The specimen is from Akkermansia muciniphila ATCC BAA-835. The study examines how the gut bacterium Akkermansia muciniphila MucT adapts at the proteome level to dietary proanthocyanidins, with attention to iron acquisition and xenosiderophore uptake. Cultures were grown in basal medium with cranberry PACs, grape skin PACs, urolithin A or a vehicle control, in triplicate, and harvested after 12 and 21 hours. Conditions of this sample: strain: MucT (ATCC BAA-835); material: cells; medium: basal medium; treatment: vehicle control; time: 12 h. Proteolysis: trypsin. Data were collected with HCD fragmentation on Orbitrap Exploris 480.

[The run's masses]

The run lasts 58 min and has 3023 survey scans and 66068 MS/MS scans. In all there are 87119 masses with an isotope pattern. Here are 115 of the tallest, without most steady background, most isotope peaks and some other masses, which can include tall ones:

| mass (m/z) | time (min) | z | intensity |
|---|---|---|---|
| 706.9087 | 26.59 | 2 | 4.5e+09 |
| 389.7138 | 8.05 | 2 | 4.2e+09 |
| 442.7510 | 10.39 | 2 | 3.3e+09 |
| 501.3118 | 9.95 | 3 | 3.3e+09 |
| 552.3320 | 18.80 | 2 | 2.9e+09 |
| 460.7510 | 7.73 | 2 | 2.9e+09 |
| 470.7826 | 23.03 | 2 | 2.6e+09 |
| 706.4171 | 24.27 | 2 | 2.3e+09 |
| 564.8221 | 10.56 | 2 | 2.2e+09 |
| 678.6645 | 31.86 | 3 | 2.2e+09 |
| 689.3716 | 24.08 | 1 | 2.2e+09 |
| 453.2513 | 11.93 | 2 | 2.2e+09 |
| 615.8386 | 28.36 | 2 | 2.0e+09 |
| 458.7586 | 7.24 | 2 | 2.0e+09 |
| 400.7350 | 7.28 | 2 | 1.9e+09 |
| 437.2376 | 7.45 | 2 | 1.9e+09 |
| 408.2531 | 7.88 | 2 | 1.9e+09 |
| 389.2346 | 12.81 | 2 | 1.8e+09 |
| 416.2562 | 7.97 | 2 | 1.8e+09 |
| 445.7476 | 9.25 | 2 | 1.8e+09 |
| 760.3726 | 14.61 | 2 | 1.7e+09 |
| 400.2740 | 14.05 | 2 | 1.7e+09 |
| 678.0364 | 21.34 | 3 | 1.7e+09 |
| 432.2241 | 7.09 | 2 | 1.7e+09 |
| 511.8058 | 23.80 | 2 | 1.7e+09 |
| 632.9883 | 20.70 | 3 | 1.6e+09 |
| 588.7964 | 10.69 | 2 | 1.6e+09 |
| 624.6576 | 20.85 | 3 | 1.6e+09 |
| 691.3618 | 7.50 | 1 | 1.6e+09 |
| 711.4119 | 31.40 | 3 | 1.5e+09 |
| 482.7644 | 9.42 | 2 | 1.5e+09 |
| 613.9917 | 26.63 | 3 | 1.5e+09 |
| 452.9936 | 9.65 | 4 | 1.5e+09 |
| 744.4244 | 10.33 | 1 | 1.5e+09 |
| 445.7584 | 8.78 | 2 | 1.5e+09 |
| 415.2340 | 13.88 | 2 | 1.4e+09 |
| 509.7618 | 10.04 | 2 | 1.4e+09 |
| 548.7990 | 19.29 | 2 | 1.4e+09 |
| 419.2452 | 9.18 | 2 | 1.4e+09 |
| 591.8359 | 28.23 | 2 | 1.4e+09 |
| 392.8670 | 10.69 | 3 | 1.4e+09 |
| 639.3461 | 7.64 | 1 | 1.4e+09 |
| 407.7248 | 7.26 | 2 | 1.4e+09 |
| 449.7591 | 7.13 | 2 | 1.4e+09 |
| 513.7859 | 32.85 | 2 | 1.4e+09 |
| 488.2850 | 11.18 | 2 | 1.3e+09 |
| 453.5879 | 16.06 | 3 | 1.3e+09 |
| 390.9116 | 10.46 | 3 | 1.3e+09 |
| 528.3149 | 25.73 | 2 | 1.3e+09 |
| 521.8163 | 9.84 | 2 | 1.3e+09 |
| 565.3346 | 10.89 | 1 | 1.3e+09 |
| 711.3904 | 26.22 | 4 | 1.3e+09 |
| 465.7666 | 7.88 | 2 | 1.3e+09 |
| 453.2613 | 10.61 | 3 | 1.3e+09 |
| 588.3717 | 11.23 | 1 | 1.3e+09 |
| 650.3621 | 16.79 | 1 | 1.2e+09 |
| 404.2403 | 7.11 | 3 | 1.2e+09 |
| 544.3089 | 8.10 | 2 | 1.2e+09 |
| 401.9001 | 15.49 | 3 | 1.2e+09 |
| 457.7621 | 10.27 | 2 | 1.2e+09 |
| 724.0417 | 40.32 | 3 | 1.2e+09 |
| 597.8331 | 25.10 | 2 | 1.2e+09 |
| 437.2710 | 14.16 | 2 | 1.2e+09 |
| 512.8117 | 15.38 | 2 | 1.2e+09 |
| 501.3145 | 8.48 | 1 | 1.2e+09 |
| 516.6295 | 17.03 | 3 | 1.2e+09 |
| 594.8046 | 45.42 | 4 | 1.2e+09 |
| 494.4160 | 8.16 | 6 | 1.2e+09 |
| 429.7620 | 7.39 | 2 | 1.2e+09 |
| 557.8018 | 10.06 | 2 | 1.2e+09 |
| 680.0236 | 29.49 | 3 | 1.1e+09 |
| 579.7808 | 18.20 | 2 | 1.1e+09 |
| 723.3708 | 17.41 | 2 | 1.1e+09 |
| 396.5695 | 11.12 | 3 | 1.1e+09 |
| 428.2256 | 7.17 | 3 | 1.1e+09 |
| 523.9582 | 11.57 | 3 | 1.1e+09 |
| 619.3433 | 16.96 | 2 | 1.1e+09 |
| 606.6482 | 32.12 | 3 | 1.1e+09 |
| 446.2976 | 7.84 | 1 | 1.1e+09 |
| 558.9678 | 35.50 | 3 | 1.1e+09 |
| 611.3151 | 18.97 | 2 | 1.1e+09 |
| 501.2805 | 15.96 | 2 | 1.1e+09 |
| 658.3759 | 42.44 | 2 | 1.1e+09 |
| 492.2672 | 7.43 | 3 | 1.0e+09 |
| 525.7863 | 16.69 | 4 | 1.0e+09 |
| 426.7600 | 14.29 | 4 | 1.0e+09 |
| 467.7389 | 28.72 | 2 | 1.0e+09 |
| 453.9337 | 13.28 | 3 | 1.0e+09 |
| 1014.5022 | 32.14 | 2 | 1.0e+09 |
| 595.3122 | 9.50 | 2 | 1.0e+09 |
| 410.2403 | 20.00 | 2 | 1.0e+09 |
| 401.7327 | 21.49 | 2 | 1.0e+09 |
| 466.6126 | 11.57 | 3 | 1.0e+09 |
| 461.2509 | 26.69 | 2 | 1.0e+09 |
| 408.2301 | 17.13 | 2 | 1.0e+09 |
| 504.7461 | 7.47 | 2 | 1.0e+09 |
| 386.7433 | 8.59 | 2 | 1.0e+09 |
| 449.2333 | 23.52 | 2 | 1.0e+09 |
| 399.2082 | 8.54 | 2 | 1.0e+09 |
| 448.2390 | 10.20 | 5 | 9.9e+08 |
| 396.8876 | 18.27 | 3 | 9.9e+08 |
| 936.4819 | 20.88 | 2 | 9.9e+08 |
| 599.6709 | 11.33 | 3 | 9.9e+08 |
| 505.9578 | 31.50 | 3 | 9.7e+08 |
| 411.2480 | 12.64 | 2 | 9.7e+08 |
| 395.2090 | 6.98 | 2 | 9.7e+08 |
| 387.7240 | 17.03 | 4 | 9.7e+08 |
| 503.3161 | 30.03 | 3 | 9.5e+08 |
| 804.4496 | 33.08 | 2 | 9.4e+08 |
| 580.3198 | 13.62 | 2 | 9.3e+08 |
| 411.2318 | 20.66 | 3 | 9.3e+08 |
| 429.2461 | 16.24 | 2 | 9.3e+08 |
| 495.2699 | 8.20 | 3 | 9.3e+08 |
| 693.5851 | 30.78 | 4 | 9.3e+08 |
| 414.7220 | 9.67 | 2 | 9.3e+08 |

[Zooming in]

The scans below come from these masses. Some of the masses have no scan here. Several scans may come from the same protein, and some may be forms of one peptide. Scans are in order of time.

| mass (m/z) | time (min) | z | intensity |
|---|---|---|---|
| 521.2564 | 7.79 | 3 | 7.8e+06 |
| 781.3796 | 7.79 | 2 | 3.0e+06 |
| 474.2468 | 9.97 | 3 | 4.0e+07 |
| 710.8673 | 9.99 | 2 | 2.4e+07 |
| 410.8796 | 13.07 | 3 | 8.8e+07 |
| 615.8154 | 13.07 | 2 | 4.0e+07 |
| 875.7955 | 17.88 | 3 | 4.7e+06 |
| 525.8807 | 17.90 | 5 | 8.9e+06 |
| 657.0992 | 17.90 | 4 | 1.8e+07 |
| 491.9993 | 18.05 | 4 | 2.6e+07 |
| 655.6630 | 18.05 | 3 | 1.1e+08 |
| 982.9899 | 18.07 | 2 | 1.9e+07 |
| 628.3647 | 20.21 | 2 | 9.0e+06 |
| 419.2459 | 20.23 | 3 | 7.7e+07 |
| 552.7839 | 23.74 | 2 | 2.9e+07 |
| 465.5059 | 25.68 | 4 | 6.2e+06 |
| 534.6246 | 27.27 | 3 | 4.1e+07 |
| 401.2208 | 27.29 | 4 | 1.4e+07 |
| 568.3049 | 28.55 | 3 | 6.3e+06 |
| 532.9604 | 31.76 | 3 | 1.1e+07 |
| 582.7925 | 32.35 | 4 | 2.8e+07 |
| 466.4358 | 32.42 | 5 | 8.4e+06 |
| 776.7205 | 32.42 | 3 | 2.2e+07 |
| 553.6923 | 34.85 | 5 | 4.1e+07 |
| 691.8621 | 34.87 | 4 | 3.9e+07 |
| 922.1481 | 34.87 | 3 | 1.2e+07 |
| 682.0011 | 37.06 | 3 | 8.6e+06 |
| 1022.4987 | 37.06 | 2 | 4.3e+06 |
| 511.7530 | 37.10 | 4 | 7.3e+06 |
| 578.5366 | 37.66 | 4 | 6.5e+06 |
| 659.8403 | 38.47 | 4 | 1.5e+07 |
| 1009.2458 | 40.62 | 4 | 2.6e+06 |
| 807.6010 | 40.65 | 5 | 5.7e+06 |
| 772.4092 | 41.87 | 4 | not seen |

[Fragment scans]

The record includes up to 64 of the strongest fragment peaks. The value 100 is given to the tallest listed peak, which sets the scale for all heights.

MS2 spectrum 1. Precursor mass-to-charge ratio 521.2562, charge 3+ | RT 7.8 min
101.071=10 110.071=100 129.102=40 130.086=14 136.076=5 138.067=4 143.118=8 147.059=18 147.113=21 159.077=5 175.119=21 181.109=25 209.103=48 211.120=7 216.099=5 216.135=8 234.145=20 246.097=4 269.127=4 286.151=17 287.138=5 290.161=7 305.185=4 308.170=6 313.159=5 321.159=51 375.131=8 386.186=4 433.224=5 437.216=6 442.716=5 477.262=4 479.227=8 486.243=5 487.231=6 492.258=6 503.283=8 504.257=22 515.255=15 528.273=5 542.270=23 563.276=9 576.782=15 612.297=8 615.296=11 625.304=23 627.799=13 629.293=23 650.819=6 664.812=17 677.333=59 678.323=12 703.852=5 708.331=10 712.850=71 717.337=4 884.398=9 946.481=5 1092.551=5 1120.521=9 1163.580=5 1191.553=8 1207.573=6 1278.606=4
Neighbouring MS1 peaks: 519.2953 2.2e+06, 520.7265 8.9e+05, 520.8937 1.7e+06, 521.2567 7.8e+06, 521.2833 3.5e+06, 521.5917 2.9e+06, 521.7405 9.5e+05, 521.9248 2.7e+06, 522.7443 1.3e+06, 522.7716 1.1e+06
Sequence: HAVEQYRAQC(pam)ASK
ID confidence: 90%
Also possible: none found
Source protein: Leucine--tRNA ligase (leuS, B2UM29)
Assigned peaks: y1 at 147.113; y2 at 234.145; y3 at 305.185; y4 at 479.227; y6 at 678.323; y9++ at 563.276; y10++ at 627.799; y11++ at 677.333; y12++ at 712.850; b2 at 209.103; b3 at 308.170; b4 at 437.216; b9++ at 542.270; b10++ at 629.293; b11++ at 664.812; b12++ at 708.331; y1-H2O at 129.102; y1-NH3 at 130.086; y2-H2O at 216.135; y12-H2O++ at 703.852; b3-H2O at 290.161; a2 at 181.109; p-H2O+++ at 515.255; int AS at 159.077; imm Q at 101.071; imm H at 110.071; imm Y at 136.076

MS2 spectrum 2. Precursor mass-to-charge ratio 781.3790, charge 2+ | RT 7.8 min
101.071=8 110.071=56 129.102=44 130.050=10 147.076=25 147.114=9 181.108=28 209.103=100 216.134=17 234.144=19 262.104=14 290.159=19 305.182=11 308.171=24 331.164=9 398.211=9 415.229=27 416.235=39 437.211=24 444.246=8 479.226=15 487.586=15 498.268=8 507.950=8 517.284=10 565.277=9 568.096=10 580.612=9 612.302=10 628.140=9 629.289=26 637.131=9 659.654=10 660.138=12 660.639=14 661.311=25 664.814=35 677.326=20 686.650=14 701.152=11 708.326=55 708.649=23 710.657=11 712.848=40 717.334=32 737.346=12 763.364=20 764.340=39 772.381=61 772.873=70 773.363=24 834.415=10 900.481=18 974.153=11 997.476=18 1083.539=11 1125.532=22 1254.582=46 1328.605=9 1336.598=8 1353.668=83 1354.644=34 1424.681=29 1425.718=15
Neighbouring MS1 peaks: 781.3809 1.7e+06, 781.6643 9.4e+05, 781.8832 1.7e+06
Same neutral mass as scan 1, in a different charge state and at about the same time. The peaks in common include that scan's b11++, b12++, y1, y2, y3, y4, y11++ and y12++.
Sequence: HAVEQYRAQC(pam)ASK
ID confidence: 90%
Also possible: none found
Source protein: Leucine--tRNA ligase (leuS, B2UM29)
Assigned peaks: y1 at 147.114; y2 at 234.144; y3 at 305.182; y4 at 479.226; y7 at 834.415; y8 at 997.476; y9 at 1125.532; y10 at 1254.582; y11 at 1353.668; y11++ at 677.326; y12 at 1424.681; y12++ at 712.848; b2 at 209.103; b3 at 308.171; b4 at 437.211; b5 at 565.277; b9 at 1083.539; b10++ at 629.289; b11 at 1328.605; b11++ at 664.814; b12++ at 708.326; y1-H2O at 129.102; y2-H2O at 216.134; b3-H2O at 290.159; a2 at 181.108; p-H2O++ at 772.381; p-NH3++ at 772.873; imm Q at 101.071; imm H at 110.071

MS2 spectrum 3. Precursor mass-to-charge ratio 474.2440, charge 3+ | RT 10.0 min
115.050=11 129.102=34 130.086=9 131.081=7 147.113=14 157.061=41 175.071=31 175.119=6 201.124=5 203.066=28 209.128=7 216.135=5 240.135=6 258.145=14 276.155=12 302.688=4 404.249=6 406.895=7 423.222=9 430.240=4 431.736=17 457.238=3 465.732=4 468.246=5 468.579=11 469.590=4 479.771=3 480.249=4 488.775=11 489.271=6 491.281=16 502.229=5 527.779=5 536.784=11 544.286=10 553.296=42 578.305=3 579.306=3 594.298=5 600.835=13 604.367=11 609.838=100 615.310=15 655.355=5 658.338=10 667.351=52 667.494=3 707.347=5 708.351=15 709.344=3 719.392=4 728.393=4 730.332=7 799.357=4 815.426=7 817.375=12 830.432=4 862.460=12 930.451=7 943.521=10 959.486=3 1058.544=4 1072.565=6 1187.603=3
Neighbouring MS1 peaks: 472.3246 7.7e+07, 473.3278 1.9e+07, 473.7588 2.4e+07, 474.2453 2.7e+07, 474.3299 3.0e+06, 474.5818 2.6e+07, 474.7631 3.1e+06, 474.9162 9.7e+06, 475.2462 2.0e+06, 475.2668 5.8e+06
Sequence: SDLERTDLSKEK
ID confidence: 90%
Also possible: none found
Source protein: Leucine--tRNA ligase (leuS, B2UM29)
Assigned peaks: y1 at 147.113; y2 at 276.155; y3 at 404.249; y4 at 491.281; y5 at 604.367; y5++ at 302.688; y6 at 719.392; y8++ at 488.775; y9++ at 553.296; y10++ at 609.838; y10+++ at 406.895; y11++ at 667.351; b2 at 203.066; b7 at 817.375; b8 at 930.451; b8++ at 465.732; y1-H2O at 129.102; y1-NH3 at 130.086; y2-H2O at 258.145; y8-H2O++ at 479.771; y9-H2O++ at 544.286; y10-H2O++ at 600.835; b7-H2O at 799.357; a2 at 175.071; p-H2O+++ at 468.246; int LS at 201.124; int SK at 216.135; int ERTD at 502.229

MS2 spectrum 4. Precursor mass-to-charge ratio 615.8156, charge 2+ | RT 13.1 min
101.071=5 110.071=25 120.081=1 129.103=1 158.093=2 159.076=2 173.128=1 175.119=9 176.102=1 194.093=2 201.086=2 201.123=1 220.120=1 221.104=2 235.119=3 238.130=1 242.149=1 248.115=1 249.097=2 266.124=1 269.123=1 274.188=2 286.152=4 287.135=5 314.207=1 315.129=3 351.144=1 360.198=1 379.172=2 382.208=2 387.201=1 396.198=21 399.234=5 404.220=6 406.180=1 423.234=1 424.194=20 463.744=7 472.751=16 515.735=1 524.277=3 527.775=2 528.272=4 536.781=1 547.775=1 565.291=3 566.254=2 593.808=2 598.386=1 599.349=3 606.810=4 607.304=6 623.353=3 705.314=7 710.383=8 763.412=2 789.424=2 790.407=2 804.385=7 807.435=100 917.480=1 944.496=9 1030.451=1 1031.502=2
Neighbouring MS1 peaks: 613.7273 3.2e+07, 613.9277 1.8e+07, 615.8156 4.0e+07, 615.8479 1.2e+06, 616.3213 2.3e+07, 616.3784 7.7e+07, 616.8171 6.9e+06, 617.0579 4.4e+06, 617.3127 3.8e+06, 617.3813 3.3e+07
Sequence: TGQHPSVTTFR
ID confidence: 99%
Also possible: none found
Source protein: Leucine--tRNA ligase (leuS, B2UM29)
Assigned peaks: y1 at 175.119; y3 at 423.234; y4 at 524.277; y5 at 623.353; y6 at 710.383; y7 at 807.435; y7++ at 404.220; y8 at 944.496; y8++ at 472.751; y9++ at 536.781; y10++ at 565.291; b2 at 159.076; b3 at 287.135; b4 at 424.194; y1-NH3 at 158.093; y7-H2O at 789.424; y7-NH3 at 790.407; y8-H2O++ at 463.744; y9-H2O++ at 527.775; y9-NH3++ at 528.272; b3-H2O at 269.123; b4-H2O at 406.180; a4 at 396.198; p-H2O++ at 606.810; p-NH3++ at 607.304; int VT-CO at 173.128; int VT at 201.123; int HP at 235.119; int QH-CO at 238.130; int QH at 266.124; imm Q at 101.071; imm H at 110.071; imm F at 120.081
Further peaks fit a co-eluting peptide: AENIVTEDGQR, 2+, precursor 616.30. Ions: b2 at 201.086; b3 at 315.129; y3 at 360.198; y6 at 705.314; y7 at 804.385

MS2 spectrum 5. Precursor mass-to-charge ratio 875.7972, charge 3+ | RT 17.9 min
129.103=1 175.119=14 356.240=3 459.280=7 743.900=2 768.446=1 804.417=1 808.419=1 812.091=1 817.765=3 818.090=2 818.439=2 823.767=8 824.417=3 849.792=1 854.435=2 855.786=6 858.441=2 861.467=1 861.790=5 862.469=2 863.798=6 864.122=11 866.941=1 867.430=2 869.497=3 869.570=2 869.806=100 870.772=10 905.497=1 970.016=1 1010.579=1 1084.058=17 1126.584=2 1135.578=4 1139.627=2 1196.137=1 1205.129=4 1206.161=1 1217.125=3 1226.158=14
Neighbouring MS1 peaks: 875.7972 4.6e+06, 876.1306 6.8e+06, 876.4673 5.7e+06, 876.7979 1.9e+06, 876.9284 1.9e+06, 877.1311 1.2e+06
Sequence: KARPVSELEEQGLSREEIDQRR
ID confidence: 90%
Also possible: none found
Source protein: Leucine--tRNA ligase (leuS, B2UM29)
Assigned peaks: y1 at 175.119; y3 at 459.280; y12++ at 743.900; y13++ at 808.419; y19++ at 1135.578; b3 at 356.240; b7 at 768.446; b9 at 1010.579; b10 at 1139.627; b16++ at 905.497; b17++ at 970.016; b19++ at 1084.058; b21++ at 1226.158; y19-H2O++ at 1126.584; y20-NH3++ at 1205.129; b21-H2O++ at 1217.125; p-H2O+++ at 869.806

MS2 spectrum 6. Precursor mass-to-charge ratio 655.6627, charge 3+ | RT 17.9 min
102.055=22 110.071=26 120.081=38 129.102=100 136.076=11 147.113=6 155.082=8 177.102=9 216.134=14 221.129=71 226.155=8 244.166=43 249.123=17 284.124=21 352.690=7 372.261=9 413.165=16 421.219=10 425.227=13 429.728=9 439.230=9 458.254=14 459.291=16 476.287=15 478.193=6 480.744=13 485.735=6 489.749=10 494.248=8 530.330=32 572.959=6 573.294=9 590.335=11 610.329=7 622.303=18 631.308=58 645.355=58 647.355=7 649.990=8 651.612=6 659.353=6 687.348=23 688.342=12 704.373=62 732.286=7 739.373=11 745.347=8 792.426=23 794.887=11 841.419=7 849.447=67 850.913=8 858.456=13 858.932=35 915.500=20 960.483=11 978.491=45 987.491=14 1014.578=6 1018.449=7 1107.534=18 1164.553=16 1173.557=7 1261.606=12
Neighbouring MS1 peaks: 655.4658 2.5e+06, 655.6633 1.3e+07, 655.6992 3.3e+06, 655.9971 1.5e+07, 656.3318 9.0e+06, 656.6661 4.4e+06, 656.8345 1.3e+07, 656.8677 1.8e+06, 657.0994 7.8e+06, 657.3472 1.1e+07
Sequence: TFKVNNPGEEGFDASKPK
ID confidence: 99%
Also possible: none found
Source protein: Leucine--tRNA ligase (leuS, B2UM29)
Assigned peaks: y1 at 147.113; y2 at 244.166; y3 at 372.261; y4 at 459.291; y5 at 530.330; y6 at 645.355; y7 at 792.426; y8 at 849.447; y8++ at 425.227; y9 at 978.491; y9++ at 489.749; y10 at 1107.534; y11 at 1164.553; y12 at 1261.606; y12++ at 631.308; y14++ at 745.347; y15++ at 794.887; y16++ at 858.932; y16+++ at 572.959; b2 at 249.123; b4 at 476.287; b5 at 590.335; b6 at 704.373; b6++ at 352.690; b8 at 858.456; b8++ at 429.728; b9 at 987.491; b9++ at 494.248; b11 at 1173.557; y1-H2O at 129.102; y2-H2O at 226.155; y9-H2O at 960.483; y9-H2O++ at 480.744; y12-H2O++ at 622.303; b6-NH3 at 687.348; b8-NH3 at 841.419; b8-NH3++ at 421.219; b9-NH3++ at 485.735; a2 at 221.129; p-NH3+++ at 649.990; int PG at 155.082; int SK at 216.134; int PGE at 284.124; int PGEE at 413.165; imm E at 102.055; imm F at 120.081; y16+++ M+1 at 573.294

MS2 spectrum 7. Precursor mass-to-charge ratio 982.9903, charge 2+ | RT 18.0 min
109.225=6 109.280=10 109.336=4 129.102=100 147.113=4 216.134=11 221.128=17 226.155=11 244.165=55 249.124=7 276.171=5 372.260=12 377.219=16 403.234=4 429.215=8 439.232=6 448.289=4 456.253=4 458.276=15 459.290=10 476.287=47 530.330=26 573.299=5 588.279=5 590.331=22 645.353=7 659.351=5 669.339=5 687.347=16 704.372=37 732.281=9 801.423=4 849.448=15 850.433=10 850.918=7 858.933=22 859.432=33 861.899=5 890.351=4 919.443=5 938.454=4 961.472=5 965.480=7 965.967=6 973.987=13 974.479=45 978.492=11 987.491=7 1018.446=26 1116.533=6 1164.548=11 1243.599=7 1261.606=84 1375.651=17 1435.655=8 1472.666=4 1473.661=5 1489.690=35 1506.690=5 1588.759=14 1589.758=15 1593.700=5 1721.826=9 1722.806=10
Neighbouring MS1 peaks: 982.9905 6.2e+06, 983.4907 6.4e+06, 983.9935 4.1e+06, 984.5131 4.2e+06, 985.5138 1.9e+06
Same neutral mass as scan 6, at another charge and at about the same time. The peaks in common include scan 6's y4, y5, y6, y8, y9, y11, y12 and y16++.
Sequence: TFKVNNPGEEGFDASKPK
ID confidence: 99%
Also possible: none found
Source protein: Leucine--tRNA ligase (leuS, B2UM29)
Assigned peaks: y1 at 147.113; y2 at 244.165; y3 at 372.260; y4 at 459.290; y5 at 530.330; y6 at 645.353; y8 at 849.448; y9 at 978.492; y11 at 1164.548; y12 at 1261.606; y13 at 1375.651; y14 at 1489.690; y15 at 1588.759; y16++ at 858.933; b2 at 249.124; b3 at 377.219; b4 at 476.287; b5 at 590.331; b6 at 704.372; b7 at 801.423; b9 at 987.491; b10 at 1116.533; b13 at 1435.655; b14 at 1506.690; b16 at 1721.826; y1-H2O at 129.102; y2-H2O at 226.155; y9-NH3 at 961.472; y12-H2O at 1243.599; y14-NH3 at 1472.666; b4-H2O at 458.276; b5-NH3 at 573.299; b6-NH3 at 687.347; a2 at 221.128; a4 at 448.289; p-H2O++ at 973.987; p-NH3++ at 974.479; int SK at 216.134; int FK at 276.171; y16++ M+1 at 859.432; y14-NH3 M+1 at 1473.661; y15 M+1 at 1589.758

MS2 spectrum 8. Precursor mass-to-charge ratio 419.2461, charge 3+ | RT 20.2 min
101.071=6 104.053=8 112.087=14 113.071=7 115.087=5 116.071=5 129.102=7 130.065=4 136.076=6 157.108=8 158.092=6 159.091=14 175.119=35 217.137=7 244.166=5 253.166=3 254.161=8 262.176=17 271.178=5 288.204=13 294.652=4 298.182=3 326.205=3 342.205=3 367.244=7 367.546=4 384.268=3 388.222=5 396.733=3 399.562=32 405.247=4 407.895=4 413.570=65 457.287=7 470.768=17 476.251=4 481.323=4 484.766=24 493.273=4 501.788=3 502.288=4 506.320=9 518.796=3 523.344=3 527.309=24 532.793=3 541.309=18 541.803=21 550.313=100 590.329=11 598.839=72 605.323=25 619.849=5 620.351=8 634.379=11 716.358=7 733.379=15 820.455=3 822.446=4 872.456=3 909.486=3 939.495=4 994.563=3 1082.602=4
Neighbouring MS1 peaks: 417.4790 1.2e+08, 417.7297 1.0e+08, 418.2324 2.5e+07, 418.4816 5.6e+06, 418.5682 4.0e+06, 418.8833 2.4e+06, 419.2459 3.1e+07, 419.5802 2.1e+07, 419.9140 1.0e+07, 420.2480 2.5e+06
Sequence: RPLRQWMLR
ID confidence: 99%
Also possible: none found
Source protein: Leucine--tRNA ligase (leuS, B2UM29)
Assigned peaks: y1 at 175.119; y2 at 288.204; y4 at 605.323; y5 at 733.379; y7++ at 501.788; y8++ at 550.313; b2 at 254.161; b3 at 367.244; b4 at 523.344; b4++ at 262.176; b5++ at 326.205; b7++ at 484.766; b8++ at 541.309; y1-H2O at 157.108; y1-NH3 at 158.092; y2-NH3 at 271.178; y4-NH3++ at 294.652; y5-NH3 at 716.358; y6-NH3 at 872.456; y7-NH3++ at 493.273; y8-NH3 at 1082.602; y8-NH3++ at 541.803; b4-NH3 at 506.320; b5-NH3 at 634.379; b6-NH3 at 820.455; b7-NH3++ at 476.251; b8-NH3++ at 532.793; p-NH3+++ at 413.570; imm Q at 101.071; imm M at 104.053; imm R-NH3 at 112.087; imm W at 159.091; y7++ M+1 at 502.288

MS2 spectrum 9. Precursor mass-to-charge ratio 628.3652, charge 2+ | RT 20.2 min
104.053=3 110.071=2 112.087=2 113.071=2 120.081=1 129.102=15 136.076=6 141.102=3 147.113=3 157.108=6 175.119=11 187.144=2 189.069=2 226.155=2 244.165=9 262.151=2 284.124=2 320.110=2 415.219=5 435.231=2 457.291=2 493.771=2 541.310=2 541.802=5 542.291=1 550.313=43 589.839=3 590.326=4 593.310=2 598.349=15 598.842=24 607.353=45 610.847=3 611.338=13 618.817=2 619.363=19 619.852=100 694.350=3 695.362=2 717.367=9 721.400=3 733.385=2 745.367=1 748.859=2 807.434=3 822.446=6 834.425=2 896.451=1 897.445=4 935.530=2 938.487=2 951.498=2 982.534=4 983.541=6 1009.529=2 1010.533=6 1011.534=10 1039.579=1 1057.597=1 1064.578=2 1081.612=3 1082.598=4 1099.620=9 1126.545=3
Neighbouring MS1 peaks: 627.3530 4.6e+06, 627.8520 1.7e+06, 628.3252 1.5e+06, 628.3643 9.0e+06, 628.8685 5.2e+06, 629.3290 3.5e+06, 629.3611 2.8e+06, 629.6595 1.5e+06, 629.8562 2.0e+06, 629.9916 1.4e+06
The same neutral mass as scan 8, in a different charge state and at about the same time. The peaks in common include that scan's b8++, y1, y5 and y8++.
Sequence: RPLRQWMLR
ID confidence: 75%
Also possible: anything else - 25%
Source protein: Leucine--tRNA ligase (leuS, B2UM29), if the peptide is right
Assigned peaks: y1 at 175.119; y5 at 733.385; y8 at 1099.620; y8++ at 550.313; b8 at 1081.612; b8++ at 541.310; y1-H2O at 157.108; y8-NH3 at 1082.598; y8-NH3++ at 541.802; b7-NH3 at 951.498; b8-NH3 at 1064.578; p-H2O++ at 619.363; p-NH3++ at 619.852; imm M at 104.053; imm R-NH3 at 112.087
Further peaks fit a co-eluting peptide: GMMLTTYPGRK, 2+, precursor 627.82. Ions: y1 at 147.113; b2 at 189.069; b3 at 320.110; y4 at 457.291; y6 at 721.400; y7 at 822.446; y8 at 935.530

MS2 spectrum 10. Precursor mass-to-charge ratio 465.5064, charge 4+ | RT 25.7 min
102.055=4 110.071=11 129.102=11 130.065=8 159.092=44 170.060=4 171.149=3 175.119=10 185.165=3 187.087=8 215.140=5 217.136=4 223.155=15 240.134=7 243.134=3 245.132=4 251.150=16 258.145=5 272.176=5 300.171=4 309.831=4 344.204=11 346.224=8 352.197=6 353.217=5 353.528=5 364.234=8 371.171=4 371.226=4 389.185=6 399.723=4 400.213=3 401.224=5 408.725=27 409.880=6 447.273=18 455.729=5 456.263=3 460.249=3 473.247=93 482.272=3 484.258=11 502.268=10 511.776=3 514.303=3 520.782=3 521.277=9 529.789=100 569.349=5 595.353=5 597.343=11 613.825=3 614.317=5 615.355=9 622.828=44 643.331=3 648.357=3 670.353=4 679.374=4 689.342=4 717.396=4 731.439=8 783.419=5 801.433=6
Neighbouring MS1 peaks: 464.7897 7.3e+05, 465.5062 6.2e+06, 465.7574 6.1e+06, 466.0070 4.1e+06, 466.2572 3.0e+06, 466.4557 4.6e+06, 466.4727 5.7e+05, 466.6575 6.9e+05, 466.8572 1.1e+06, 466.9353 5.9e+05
Sequence: EKMILWLEENGKGRR
ID confidence: 99%
Also possible: none found
Source protein: Leucine--tRNA ligase (leuS, B2UM29)
Assigned peaks: y1 at 175.119; y6++ at 344.204; y7++ at 408.725; y8++ at 473.247; y9++ at 529.789; y9+++ at 353.528; y10++ at 622.828; y11++ at 679.374; b2 at 258.145; b3 at 389.185; b4 at 502.268; b5 at 615.355; b6 at 801.433; b6++ at 401.224; y7-H2O++ at 399.723; y7-NH3++ at 400.213; y9-H2O++ at 520.782; y9-NH3++ at 521.277; y10-H2O++ at 613.825; y10-NH3++ at 614.317; b2-H2O at 240.134; b3-H2O at 371.171; b4-H2O at 484.258; b5-H2O at 597.343; b6-H2O at 783.419; a1 at 102.055; int LE-CO at 215.140; int MI-CO at 217.136; int LE at 243.134; int MI at 245.132; int LW-CO at 272.176; int LW at 300.171; imm W at 159.092

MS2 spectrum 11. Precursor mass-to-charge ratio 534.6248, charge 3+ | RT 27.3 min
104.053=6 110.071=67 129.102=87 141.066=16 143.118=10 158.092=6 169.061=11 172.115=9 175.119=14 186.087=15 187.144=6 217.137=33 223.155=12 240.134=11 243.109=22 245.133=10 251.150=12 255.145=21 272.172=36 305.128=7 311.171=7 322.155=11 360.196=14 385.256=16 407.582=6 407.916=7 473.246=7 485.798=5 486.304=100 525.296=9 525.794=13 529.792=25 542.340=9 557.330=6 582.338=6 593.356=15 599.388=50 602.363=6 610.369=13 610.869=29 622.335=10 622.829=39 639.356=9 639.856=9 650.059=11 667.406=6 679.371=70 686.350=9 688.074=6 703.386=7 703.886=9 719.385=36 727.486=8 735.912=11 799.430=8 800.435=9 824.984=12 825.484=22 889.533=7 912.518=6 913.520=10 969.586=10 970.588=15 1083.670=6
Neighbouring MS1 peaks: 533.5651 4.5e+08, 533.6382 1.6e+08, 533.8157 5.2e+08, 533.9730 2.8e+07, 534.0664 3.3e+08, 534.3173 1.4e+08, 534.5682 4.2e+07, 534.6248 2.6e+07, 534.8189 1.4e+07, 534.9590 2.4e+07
Relative to scan 10, this peptide measures about 257.14 Da lighter. Shared peaks include scan 10's y1, y8++, y9++, y10++ and y11++.
Sequence: MILWLEENGKGRR
ID confidence: 99%
Also possible: none found
Source protein: Leucine--tRNA ligase (leuS, B2UM29)
Assigned peaks: y1 at 175.119; y8++ at 473.246; y9++ at 529.792; y10++ at 622.829; y11++ at 679.371; y12++ at 735.912; b2 at 245.133; y1-NH3 at 158.092; a2 at 217.137; imm M at 104.053
Further peaks fit a co-eluting peptide: ANGLKSDLIHINQKLTIPR, 4+, precursor 533.57. Ions: b2 at 186.087; b3 at 243.109; y2 at 272.172; y3 at 385.256; y4 at 486.304; y5 at 599.388; b7 at 686.350; y6 at 727.486; b8 at 799.430; b9 at 912.518; y8 at 969.586

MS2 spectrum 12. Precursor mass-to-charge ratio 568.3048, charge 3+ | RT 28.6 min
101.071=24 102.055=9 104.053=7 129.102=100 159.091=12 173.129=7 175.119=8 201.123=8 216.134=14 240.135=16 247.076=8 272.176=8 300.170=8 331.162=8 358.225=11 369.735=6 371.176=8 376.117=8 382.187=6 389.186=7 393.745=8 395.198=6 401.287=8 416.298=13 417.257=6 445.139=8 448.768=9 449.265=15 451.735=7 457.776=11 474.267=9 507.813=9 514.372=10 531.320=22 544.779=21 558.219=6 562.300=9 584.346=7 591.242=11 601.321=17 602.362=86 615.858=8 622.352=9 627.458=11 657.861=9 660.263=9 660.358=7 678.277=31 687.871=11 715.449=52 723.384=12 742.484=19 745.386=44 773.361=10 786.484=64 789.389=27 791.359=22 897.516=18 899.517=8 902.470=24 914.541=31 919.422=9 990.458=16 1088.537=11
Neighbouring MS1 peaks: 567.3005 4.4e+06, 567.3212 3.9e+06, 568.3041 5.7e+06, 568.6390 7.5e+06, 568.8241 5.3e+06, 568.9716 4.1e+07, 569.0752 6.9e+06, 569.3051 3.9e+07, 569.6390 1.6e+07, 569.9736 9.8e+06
Compared with scan 10, the neutral mass is about 156.10 Da lighter. Recurring here: scan 10's b3 and y1. Moved by the same mass, divided by the ion's charge: that scan's y8++ to 395.198 (y7++ here), y9++ to 451.735 (y8++ here), y10++ to 544.779 (y9++ here), y11++ to 601.321 (y10++ here).
Sequence: EKMILWLEENGKGR
ID confidence: 99%
Also possible: none found
Source protein: Leucine--tRNA ligase (leuS, B2UM29)
Assigned peaks: y1 at 175.119; y4 at 417.257; y7 at 789.389; y7++ at 395.198; y8 at 902.470; y8++ at 451.735; y9++ at 544.779; y10++ at 601.321; y11++ at 657.861; y12++ at 723.384; b3 at 389.186; b2-H2O at 240.135; b3-H2O at 371.176; a1 at 102.055; p-H2O+++ at 562.300; imm M at 104.053; imm W at 159.091
Further peaks fit a co-eluting peptide: SKDMESIQAIADRIK, 3+, precursor 568.97. Ions: b2 at 216.134; b3 at 331.162; y3 at 416.298; b5 at 591.242; y5 at 602.362; b6 at 678.277; y6 at 715.449; y7 at 786.484; b7 at 791.359; y8 at 914.541; b8 at 919.422; b9 at 990.458

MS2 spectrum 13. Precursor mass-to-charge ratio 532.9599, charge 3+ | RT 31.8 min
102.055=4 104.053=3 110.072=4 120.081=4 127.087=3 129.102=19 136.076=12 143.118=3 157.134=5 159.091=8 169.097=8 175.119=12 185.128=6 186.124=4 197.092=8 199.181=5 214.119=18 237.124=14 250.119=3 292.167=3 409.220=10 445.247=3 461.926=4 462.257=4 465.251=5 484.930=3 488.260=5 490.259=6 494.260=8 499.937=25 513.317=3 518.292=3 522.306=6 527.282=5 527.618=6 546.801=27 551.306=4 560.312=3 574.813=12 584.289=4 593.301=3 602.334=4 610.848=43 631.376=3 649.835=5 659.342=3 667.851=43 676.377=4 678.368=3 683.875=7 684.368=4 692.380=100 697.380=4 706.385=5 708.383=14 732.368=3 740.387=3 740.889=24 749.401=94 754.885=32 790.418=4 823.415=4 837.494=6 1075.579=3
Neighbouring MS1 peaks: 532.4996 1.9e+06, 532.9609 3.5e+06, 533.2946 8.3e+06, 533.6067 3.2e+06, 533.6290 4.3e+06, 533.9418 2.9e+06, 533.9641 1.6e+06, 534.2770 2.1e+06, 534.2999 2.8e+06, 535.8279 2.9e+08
Sequence: VNYKLRDWLFSR
ID confidence: 99%
Also possible: none found
Source protein: Leucine--tRNA ligase (leuS, B2UM29)
Assigned peaks: y1 at 175.119; y3 at 409.220; y4 at 522.306; y5 at 708.383; y6 at 823.415; y7++ at 490.259; y8++ at 546.801; y9++ at 610.848; y10++ at 692.380; y10+++ at 461.926; y11++ at 749.401; y11+++ at 499.937; b2 at 214.119; b7++ at 445.247; y9-NH3++ at 602.334; y11-NH3++ at 740.889; b2-NH3 at 197.092; a2 at 186.124; p-NH3+++ at 527.282; int YK at 292.167; int KLRD at 513.317; imm F at 120.081; imm Y at 136.076; imm W at 159.091; y10+++ M+1 at 462.257; p-NH3+++ M+1 at 527.618

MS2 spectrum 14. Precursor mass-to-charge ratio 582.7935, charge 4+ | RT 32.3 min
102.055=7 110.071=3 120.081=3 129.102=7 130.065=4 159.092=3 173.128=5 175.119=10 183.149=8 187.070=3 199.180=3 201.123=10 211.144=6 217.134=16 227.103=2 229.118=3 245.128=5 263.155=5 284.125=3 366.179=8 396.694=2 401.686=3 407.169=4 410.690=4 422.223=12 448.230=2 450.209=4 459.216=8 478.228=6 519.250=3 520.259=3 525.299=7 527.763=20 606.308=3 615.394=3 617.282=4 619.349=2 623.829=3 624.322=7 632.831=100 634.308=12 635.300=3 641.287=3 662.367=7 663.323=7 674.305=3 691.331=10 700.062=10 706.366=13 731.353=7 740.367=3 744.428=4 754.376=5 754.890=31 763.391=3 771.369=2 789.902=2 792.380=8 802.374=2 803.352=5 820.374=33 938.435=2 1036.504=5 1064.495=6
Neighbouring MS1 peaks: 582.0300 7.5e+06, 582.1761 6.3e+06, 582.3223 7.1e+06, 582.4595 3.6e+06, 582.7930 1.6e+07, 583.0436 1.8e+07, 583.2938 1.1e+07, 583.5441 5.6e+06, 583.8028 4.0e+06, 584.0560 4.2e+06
Sequence: QRYWGEPFPIVWEDGRHR
ID confidence: 99%
Also possible: none found
Source protein: Leucine--tRNA ligase (leuS, B2UM29)
Assigned peaks: y1 at 175.119; y4 at 525.299; y4++ at 263.155; y7++ at 478.228; y8++ at 527.763; y10++ at 632.831; y10+++ at 422.223; y11++ at 706.366; y12++ at 754.890; b3 at 448.230; b4 at 634.308; b5 at 691.331; b6 at 820.374; b6++ at 410.690; b7++ at 459.216; b8 at 1064.495; y8-H2O at 1036.504; y8-NH3++ at 519.250; y10-H2O++ at 623.829; y10-NH3++ at 624.322; b4-NH3 at 617.282; b5-NH3 at 674.305; b6-NH3 at 803.352; b6-H2O++ at 401.686; b7-H2O++ at 450.209; a6 at 792.380; int PI-CO at 183.149; int GE at 187.070; int PI at 211.144; int PF-CO at 217.134; int EP at 227.103; int PF at 245.128; int GEP at 284.125; int YWG at 407.169; int PIVWED at 740.367; imm E at 102.055; imm H at 110.071; imm F at 120.081; imm W at 159.092

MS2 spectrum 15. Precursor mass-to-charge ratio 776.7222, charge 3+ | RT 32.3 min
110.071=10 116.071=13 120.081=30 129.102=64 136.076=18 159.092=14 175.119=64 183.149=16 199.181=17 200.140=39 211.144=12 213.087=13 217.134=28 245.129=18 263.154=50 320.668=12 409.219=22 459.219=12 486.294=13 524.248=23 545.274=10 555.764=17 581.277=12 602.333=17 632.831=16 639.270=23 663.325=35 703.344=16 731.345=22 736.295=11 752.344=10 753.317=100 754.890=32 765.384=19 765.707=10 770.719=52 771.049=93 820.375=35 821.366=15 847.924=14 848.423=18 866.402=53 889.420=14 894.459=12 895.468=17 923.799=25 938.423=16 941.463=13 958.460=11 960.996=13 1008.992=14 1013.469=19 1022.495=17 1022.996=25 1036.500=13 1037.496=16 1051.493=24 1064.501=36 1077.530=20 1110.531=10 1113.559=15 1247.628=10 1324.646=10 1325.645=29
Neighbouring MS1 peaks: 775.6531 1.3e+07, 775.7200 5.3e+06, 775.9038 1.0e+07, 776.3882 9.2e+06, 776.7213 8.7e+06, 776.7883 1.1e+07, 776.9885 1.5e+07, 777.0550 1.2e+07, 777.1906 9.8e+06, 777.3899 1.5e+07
The same neutral mass as scan 14, in a different charge state and at about the same time. Shared peaks include that scan's b6, b7++, b8, y1, y4++, y10++ and y12++.
Sequence: QRYWGEPFPIVWEDGRHR
ID confidence: 99%
Also possible: none found
Source protein: Leucine--tRNA ligase (leuS, B2UM29)
Assigned peaks: y1 at 175.119; y4++ at 263.154; y5++ at 320.668; y10++ at 632.831; y12++ at 754.890; y14++ at 847.924; y16++ at 1022.495; b6 at 820.375; b7++ at 459.219; b8 at 1064.501; b9++ at 581.277; b16++ at 1008.992; y6-NH3 at 752.344; y7-NH3 at 938.423; y8-H2O at 1036.500; y8-NH3 at 1037.496; y10-NH3 at 1247.628; p-H2O+++ at 770.719; p-NH3+++ at 771.049; int PI-CO at 183.149; int PI at 211.144; int PF-CO at 217.134; int PF at 245.129; imm H at 110.071; imm F at 120.081; imm Y at 136.076; imm W at 159.092; y14++ M+1 at 848.423; y16++ M+1 at 1022.996

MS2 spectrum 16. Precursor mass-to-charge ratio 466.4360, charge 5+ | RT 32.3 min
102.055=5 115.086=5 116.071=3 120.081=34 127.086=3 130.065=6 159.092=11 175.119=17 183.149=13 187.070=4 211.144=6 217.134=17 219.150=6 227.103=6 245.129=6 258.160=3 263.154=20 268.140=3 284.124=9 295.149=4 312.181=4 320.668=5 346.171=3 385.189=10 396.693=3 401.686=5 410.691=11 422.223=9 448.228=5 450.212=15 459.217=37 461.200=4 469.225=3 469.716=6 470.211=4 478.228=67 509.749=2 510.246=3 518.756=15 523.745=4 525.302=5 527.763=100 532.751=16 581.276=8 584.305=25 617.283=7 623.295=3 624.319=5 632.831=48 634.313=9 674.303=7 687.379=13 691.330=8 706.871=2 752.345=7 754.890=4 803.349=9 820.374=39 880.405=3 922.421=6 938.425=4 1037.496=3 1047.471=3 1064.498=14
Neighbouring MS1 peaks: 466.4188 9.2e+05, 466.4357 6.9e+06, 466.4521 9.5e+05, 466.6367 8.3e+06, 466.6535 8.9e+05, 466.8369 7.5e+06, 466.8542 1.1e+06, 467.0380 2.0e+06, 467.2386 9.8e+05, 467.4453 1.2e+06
Same neutral mass as scan 15, at another charge and at about the same time. Recurring here: that scan's b7++, b8, b9++, y1, y4++, y5++, y10++ and y12++.
Sequence: QRYWGEPFPIVWEDGRHR
ID confidence: 99%
Also possible: none found
Source protein: Leucine--tRNA ligase (leuS, B2UM29)
Assigned peaks: y1 at 175.119; y2 at 312.181; y4 at 525.302; y4++ at 263.154; y5++ at 320.668; y6++ at 385.189; y7++ at 478.228; y8++ at 527.763; y9++ at 584.305; y10++ at 632.831; y10+++ at 422.223; y12++ at 754.890; b3 at 448.228; b4 at 634.313; b5 at 691.330; b5++ at 346.171; b6 at 820.374; b6++ at 410.691; b7++ at 459.217; b8 at 1064.498; b8++ at 532.751; b9++ at 581.276; y2-NH3 at 295.149; y5-NH3 at 623.295; y6-NH3 at 752.345; y7-NH3 at 938.425; y7-H2O++ at 469.225; y7-NH3++ at 469.716; y8-NH3 at 1037.496; y8-H2O++ at 518.756; y10-NH3++ at 624.319; b2-NH3 at 268.140; b4-NH3 at 617.283; b5-NH3 at 674.303; b6-NH3 at 803.349; b6-H2O++ at 401.686; b7-H2O++ at 450.212; b8-NH3 at 1047.471; b8-H2O++ at 523.745; b15-NH3++ at 922.421; int PI-CO at 183.149; int GE at 187.070; int PI at 211.144; int PF-CO at 217.134; int EP at 227.103; int PF at 245.129; int GEP at 284.124; imm E at 102.055; imm F at 120.081; imm W at 159.092

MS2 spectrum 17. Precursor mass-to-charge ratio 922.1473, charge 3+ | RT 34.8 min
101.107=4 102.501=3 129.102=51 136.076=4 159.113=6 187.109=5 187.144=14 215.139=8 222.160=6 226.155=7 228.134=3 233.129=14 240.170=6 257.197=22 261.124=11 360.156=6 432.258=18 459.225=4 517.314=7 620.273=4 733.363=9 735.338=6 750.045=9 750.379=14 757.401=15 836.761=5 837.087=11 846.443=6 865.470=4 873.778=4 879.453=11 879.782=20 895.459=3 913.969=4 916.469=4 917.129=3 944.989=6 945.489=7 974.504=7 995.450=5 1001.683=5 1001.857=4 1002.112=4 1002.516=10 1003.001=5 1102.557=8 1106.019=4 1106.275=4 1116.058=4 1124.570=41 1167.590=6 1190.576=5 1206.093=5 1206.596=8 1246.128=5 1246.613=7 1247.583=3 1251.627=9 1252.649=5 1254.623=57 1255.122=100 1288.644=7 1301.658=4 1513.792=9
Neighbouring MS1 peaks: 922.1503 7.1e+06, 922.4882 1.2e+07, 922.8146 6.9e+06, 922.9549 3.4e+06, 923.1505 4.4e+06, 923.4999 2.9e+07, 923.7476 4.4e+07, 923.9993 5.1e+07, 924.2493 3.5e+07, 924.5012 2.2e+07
Sequence: KKPYPFDVFEPKWQQIWDERK
ID confidence: 99%
Also possible: none found
Source protein: Leucine--tRNA ligase (leuS, B2UM29)
Assigned peaks: y3 at 432.258; y5 at 733.363; y6 at 846.443; y7 at 974.504; y8 at 1102.557; y9 at 1288.644; y11 at 1513.792; y11++ at 757.401; y13++ at 895.459; y14++ at 944.989; y17++ at 1124.570; y18++ at 1206.093; y19++ at 1254.623; y20+++ at 879.453; b2 at 257.197; b2++ at 129.102; b4 at 517.314; b10 at 1251.627; y17-NH3++ at 1116.058; b2-NH3 at 240.170; a1 at 101.107; p-NH3+++ at 916.469; int KP at 226.155; int PY-CO at 233.129; int PY at 261.124; int PFD at 360.156; int PFDV at 459.225; int PYPFD at 620.273; int PFDVFE at 735.338; imm Y at 136.076; y20+++ M+1 at 879.782; y14++ M+1 at 945.489; y18++ M+1 at 1206.596; y19++ M+1 at 1255.122

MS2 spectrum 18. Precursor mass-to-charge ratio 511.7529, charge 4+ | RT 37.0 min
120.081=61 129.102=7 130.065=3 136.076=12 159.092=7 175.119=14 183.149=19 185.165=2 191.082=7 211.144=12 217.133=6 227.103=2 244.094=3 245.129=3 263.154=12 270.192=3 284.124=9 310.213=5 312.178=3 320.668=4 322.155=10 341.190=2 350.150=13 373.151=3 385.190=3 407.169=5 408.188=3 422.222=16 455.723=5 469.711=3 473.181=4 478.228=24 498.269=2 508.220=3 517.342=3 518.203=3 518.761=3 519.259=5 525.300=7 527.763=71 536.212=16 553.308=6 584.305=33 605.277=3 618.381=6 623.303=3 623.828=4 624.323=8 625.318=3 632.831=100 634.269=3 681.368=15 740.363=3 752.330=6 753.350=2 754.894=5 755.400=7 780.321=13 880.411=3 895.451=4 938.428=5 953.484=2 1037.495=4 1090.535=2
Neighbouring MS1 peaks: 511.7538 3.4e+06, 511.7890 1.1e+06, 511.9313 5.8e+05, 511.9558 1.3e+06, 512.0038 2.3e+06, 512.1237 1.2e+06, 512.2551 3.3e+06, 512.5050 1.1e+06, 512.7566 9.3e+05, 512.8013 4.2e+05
Compared with scan 16, this peptide measures about 284.16 Da lighter. Recurring here: that scan's y5++, y6++, y7++, y8++, y9++, y10++, y10+++ and y12++. Moved by the same mass: scan 16's b4 to 350.150 (b2 here), b5 to 407.169 (b3 here), b6 to 536.212 (b4 here).
Sequence: YWGEPFPIVWEDGRHR
ID confidence: 99%
Also possible: none found
Source protein: Leucine--tRNA ligase (leuS, B2UM29)
Assigned peaks: y1 at 175.119; y2 at 312.178; y4 at 525.300; y4++ at 263.154; y5++ at 320.668; y6++ at 385.190; y7++ at 478.228; y8++ at 527.763; y9++ at 584.305; y10++ at 632.831; y10+++ at 422.222; y12++ at 754.894; b2 at 350.150; b3 at 407.169; b4 at 536.212; y5-NH3 at 623.303; y7-NH3 at 938.428; y7-NH3++ at 469.711; y8-NH3 at 1037.495; y8-H2O++ at 518.761; y10-H2O++ at 623.828; y10-NH3++ at 624.323; b4-H2O at 518.203; a2 at 322.155; a4 at 508.220; int PI-CO at 183.149; int PI at 211.144; int PF-CO at 217.133; int EP at 227.103; int PF at 245.129; int GEP at 284.124; int PIV at 310.213; int WGE at 373.151; int PIVWED at 740.363; imm F at 120.081; imm Y at 136.076; imm W at 159.092; y12++ M+1 at 755.400

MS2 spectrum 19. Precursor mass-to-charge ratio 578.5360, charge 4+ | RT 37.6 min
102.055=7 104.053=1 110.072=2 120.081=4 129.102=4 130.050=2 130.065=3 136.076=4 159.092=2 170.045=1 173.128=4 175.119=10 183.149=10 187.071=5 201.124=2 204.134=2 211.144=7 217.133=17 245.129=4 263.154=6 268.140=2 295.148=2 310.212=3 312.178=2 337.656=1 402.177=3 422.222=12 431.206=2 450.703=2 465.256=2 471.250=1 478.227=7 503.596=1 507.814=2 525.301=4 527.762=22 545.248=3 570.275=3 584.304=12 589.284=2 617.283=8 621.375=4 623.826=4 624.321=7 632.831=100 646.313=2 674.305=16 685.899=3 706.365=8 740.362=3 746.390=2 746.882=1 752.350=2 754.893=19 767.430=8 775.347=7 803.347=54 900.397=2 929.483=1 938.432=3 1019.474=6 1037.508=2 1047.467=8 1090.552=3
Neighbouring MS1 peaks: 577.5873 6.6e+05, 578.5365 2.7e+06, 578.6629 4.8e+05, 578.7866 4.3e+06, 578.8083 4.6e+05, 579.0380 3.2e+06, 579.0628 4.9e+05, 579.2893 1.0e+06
Relative to scan 16, the neutral mass is about 17.03 Da lighter. The peaks in common include scan 16's y4, y4++, y7++, y8++, y9++, y10++, y10+++ and y12++. Moved by the same mass, divided by the ion's charge: scan 16's b3 to 431.206, b4 to 617.283, b5 to 674.305, b5++ to 337.656, b6 to 803.347.
Sequence: (pyro)-QRYWGEPFPIVWEDGRHR
ID confidence: 99%
Also possible: none found
Source protein: Leucine--tRNA ligase (leuS, B2UM29)
Assigned peaks: y1 at 175.119; y2 at 312.178; y4 at 525.301; y4++ at 263.154; y7++ at 478.227; y8++ at 527.762; y9++ at 584.304; y10++ at 632.831; y10+++ at 422.222; y11++ at 706.365; y11+++ at 471.250; y12++ at 754.893; y12+++ at 503.596; b2 at 268.140; b3 at 431.206; b4 at 617.283; b5 at 674.305; b5++ at 337.656; b6 at 803.347; b6++ at 402.177; b7 at 900.397; b7++ at 450.703; b8 at 1047.467; y2-NH3 at 295.148; y6-NH3 at 752.350; y10-H2O++ at 623.826; y10-NH3++ at 624.321; a4 at 589.284; a5 at 646.313; a6 at 775.347; a8 at 1019.474; int PI-CO at 183.149; int GE at 187.071; int PI at 211.144; int PF-CO at 217.133; int PF at 245.129; int PIV at 310.212; int PIVWED at 740.362; imm E at 102.055; imm H at 110.072; imm F at 120.081; imm Y at 136.076; imm W at 159.092

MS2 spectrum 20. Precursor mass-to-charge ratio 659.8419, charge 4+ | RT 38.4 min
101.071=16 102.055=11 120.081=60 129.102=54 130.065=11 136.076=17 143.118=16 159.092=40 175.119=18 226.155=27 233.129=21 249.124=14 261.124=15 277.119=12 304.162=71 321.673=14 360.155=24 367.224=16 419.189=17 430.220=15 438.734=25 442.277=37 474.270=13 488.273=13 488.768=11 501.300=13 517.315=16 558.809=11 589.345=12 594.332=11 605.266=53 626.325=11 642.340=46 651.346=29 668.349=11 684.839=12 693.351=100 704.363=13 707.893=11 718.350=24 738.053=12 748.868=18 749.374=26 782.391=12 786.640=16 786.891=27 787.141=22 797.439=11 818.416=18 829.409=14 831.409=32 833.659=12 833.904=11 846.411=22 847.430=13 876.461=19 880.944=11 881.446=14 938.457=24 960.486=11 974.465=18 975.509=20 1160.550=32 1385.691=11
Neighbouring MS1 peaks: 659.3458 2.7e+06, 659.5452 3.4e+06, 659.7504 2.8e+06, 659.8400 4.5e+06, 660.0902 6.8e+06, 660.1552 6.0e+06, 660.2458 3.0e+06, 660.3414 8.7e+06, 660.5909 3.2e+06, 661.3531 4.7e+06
Compared with scan 17, the neutral mass is about 128.08 Da lighter. The peaks in common include scan 17's b2++ and b4. Moved by the same mass: scan 17's y5 to 605.266 (y4 here), y6 to 718.350 (y5 here), y7 to 846.411 (y6 here), y8 to 974.465 (y7 here), y9 to 1160.550 (y8 here).
Sequence: KKPYPFDVFEPKWQQIWDER
ID confidence: 99%
Also possible: none found
Source protein: Leucine--tRNA ligase (leuS, B2UM29)
Assigned peaks: y1 at 175.119; y2 at 304.162; y3 at 419.189; y4 at 605.266; y5 at 718.350; y6 at 846.411; y7 at 974.465; y8 at 1160.550; y9+++ at 430.220; y10 at 1385.691; y10++ at 693.351; y12++ at 831.409; y13++ at 880.944; y14++ at 938.457; b2++ at 129.102; b4 at 517.315; b7 at 876.461; b7++ at 438.734; b8++ at 488.273; b10++ at 626.325; y10-NH3++ at 684.839; y11-H2O++ at 748.868; int KP at 226.155; int PY-CO at 233.129; int FE-CO at 249.124; int PY at 261.124; int FE at 277.119; int PFD at 360.155; int PKWQQ at 668.349; imm Q at 101.071; imm E at 102.055; imm F at 120.081; imm Y at 136.076; imm W at 159.092; y11-H2O++ M+1 at 749.374; y13++ M+1 at 881.446

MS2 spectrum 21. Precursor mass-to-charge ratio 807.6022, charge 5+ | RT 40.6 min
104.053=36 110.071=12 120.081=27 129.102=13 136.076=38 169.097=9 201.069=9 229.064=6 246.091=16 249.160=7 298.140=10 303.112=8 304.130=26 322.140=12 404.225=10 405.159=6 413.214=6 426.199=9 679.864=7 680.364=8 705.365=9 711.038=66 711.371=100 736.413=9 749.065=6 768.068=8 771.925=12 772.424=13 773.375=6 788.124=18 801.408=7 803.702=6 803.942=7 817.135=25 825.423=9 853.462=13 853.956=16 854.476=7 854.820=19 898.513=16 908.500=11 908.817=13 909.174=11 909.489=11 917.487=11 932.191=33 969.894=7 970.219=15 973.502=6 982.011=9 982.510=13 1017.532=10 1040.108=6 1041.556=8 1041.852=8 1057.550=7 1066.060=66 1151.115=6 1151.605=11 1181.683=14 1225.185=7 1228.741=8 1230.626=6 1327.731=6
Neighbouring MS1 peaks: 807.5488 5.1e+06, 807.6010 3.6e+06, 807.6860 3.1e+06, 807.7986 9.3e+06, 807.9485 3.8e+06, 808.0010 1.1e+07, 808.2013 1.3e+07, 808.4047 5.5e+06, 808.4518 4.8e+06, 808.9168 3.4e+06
Sequence: MNGFNVLHPMGWDSFGLPAEQYAIKTGQHPSVTTFR
ID confidence: 90%
Also possible: none found
Source protein: Leucine--tRNA ligase (leuS, B2UM29)
Assigned peaks: y7++ at 404.225; y11 at 1230.626; y12++ at 679.864; y13++ at 736.413; y14++ at 771.925; y15++ at 853.462; y16++ at 917.487; y17++ at 982.011; y18++ at 1017.532; y19++ at 1066.060; y19+++ at 711.038; y21++ at 1151.115; b2 at 246.091; b3 at 303.112; y17-NH3++ at 973.502; y19-NH3++ at 1057.550; b2-NH3 at 229.064; int PAE at 298.140; int PAEQ at 426.199; imm M at 104.053; imm H at 110.071; imm F at 120.081; imm Y at 136.076; y12++ M+1 at 680.364; y19+++ M+1 at 711.371; y14++ M+1 at 772.424; y15++ M+1 at 853.956; y17++ M+1 at 982.510

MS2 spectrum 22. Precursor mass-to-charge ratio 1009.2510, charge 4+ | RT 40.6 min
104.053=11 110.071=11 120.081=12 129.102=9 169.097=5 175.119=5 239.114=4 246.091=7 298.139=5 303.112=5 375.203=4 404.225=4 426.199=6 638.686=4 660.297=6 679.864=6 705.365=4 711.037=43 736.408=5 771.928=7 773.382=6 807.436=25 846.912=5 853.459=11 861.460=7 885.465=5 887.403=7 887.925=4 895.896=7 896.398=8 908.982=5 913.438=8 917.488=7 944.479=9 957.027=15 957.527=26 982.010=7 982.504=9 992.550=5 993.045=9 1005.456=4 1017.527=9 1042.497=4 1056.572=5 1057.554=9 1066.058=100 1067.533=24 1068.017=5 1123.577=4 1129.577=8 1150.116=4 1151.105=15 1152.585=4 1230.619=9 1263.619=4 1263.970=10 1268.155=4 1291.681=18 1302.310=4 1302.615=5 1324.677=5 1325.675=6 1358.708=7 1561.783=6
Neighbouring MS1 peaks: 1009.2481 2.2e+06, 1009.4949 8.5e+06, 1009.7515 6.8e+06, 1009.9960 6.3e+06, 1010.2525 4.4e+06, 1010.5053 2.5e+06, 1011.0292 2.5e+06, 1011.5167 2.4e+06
Same neutral mass as scan 21, in a different charge state and at about the same time. Recurring here: scan 21's y14++, y15++, y16++, y17++, y18++, y19++, y19+++ and y21++.
Sequence: MNGFNVLHPMGWDSFGLPAEQYAIKTGQHPSVTTFR
ID confidence: 90%
Also possible: none found
Source protein: Leucine--tRNA ligase (leuS, B2UM29)
Assigned peaks: y1 at 175.119; y7 at 807.436; y7++ at 404.225; y10 at 1129.577; y11 at 1230.619; y12 at 1358.708; y12++ at 679.864; y13++ at 736.408; y14++ at 771.928; y15++ at 853.459; y16++ at 917.488; y17++ at 982.010; y18++ at 1017.527; y19++ at 1066.058; y19+++ at 711.037; y21++ at 1151.105; y23++ at 1268.155; y24++ at 1325.675; y34+++ at 1263.619; b2 at 246.091; b3 at 303.112; b8 at 913.438; b16++ at 895.896; y16-NH3++ at 908.982; y19-NH3++ at 1057.554; b8-NH3 at 896.398; int PA at 169.097; int PAE at 298.139; int PAEQ at 426.199; int PAEQYA at 660.297; imm M at 104.053; imm H at 110.071; imm F at 120.081; y17++ M+1 at 982.504

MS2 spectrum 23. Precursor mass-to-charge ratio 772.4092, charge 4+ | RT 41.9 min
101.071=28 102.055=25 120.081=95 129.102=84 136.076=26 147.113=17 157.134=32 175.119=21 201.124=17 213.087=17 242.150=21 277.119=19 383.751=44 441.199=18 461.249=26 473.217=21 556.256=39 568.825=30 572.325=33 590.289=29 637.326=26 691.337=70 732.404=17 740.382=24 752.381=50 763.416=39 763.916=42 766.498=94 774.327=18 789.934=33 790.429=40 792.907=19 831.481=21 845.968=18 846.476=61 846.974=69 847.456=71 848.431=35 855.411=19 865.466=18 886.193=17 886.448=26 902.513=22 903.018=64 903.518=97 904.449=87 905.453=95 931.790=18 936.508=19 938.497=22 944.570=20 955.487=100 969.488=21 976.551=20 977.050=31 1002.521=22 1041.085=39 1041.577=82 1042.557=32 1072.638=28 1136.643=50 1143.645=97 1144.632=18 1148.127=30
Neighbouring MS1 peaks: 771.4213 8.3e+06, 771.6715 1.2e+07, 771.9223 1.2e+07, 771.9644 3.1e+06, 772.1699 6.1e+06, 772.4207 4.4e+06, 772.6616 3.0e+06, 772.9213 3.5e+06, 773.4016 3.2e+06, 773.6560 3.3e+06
Sequence: ALPESELPVLQPDLDDFAPTGDPRGPLVK
ID confidence: 90%
Also possible: none found
Source protein: Leucine--tRNA ligase (leuS, B2UM29)
Assigned peaks: y1 at 147.113; y7 at 766.498; y7++ at 383.751; y11 at 1136.643; y11++ at 568.825; y15++ at 792.907; y18++ at 955.487; y18+++ at 637.326; b7 at 740.382; b9 at 936.508; y1-H2O at 129.102; a2 at 157.134; int PDLD at 441.199; imm Q at 101.071; imm E at 102.055; imm F at 120.081
Further peaks fit a co-eluting peptide: GKGAVEGWVAVVRPGNILFEVGGVTESQAR, 4+, precursor 771.42. Ions: y1 at 175.119; y4 at 461.249; y5 at 590.289; y6 at 691.337; y9 at 904.449

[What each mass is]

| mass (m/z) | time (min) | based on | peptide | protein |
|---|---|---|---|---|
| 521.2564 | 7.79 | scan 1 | HAVEQYRAQC(pam)ASK | leuS |
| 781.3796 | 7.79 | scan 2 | HAVEQYRAQC(pam)ASK | leuS |
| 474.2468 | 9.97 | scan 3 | SDLERTDLSKEK | leuS |
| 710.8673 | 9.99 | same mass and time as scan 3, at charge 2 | SDLERTDLSKEK | leuS |
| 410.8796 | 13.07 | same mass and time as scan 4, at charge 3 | TGQHPSVTTFR | leuS |
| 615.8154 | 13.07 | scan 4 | TGQHPSVTTFR | leuS |
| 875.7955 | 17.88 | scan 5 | KARPVSELEEQGLSREEIDQRR | leuS |
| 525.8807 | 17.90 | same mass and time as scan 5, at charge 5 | KARPVSELEEQGLSREEIDQRR | leuS |
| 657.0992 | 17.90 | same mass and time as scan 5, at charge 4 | KARPVSELEEQGLSREEIDQRR | leuS |
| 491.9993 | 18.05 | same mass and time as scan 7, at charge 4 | TFKVNNPGEEGFDASKPK | leuS |
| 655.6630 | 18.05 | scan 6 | TFKVNNPGEEGFDASKPK | leuS |
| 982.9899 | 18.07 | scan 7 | TFKVNNPGEEGFDASKPK | leuS |
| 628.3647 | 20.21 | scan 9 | RPLRQWMLR (uncertain) | leuS, if the peptide is right |
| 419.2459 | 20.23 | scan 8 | RPLRQWMLR | leuS |
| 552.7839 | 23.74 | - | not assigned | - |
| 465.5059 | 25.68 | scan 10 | EKMILWLEENGKGRR | leuS |
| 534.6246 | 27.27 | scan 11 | MILWLEENGKGRR | leuS |
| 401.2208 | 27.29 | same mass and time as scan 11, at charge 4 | MILWLEENGKGRR | leuS |
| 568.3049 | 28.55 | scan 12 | EKMILWLEENGKGR | leuS |
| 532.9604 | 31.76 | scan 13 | VNYKLRDWLFSR | leuS |
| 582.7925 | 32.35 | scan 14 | QRYWGEPFPIVWEDGRHR | leuS |
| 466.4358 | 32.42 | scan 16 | QRYWGEPFPIVWEDGRHR | leuS |
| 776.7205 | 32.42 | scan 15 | QRYWGEPFPIVWEDGRHR | leuS |
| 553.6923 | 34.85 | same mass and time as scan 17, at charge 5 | KKPYPFDVFEPKWQQIWDERK | leuS |
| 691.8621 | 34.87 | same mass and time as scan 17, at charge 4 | KKPYPFDVFEPKWQQIWDERK | leuS |
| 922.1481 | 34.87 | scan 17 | KKPYPFDVFEPKWQQIWDERK | leuS |
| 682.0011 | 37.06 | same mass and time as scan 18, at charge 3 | YWGEPFPIVWEDGRHR | leuS |
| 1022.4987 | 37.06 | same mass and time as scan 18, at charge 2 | YWGEPFPIVWEDGRHR | leuS |
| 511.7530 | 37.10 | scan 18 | YWGEPFPIVWEDGRHR | leuS |
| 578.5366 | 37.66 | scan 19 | (pyro)-QRYWGEPFPIVWEDGRHR | leuS |
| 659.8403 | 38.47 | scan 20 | KKPYPFDVFEPKWQQIWDER | leuS |
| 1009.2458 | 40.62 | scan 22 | MNGFNVLHPMGWDSFGLPAEQYAIKTGQHPSVTTFR | leuS |
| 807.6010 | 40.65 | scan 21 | MNGFNVLHPMGWDSFGLPAEQYAIKTGQHPSVTTFR | leuS |
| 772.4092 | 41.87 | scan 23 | ALPESELPVLQPDLDDFAPTGDPRGPLVK | leuS |

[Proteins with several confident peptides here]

- Scans 1, 2, 3, 4, 5, 6, 7, 8, 10, 11, 12, 13, 14, 15, 16, 17, 18, 19, 20, 21, 22 and 23: 16 peptides of Leucine--tRNA ligase (leuS, B2UM29). These scans cover residues 5-43, 78-113, 164-185, 222-230, 311-335, 430-444 and 446-504 of its 857 residues. Scan 9 may belong here too.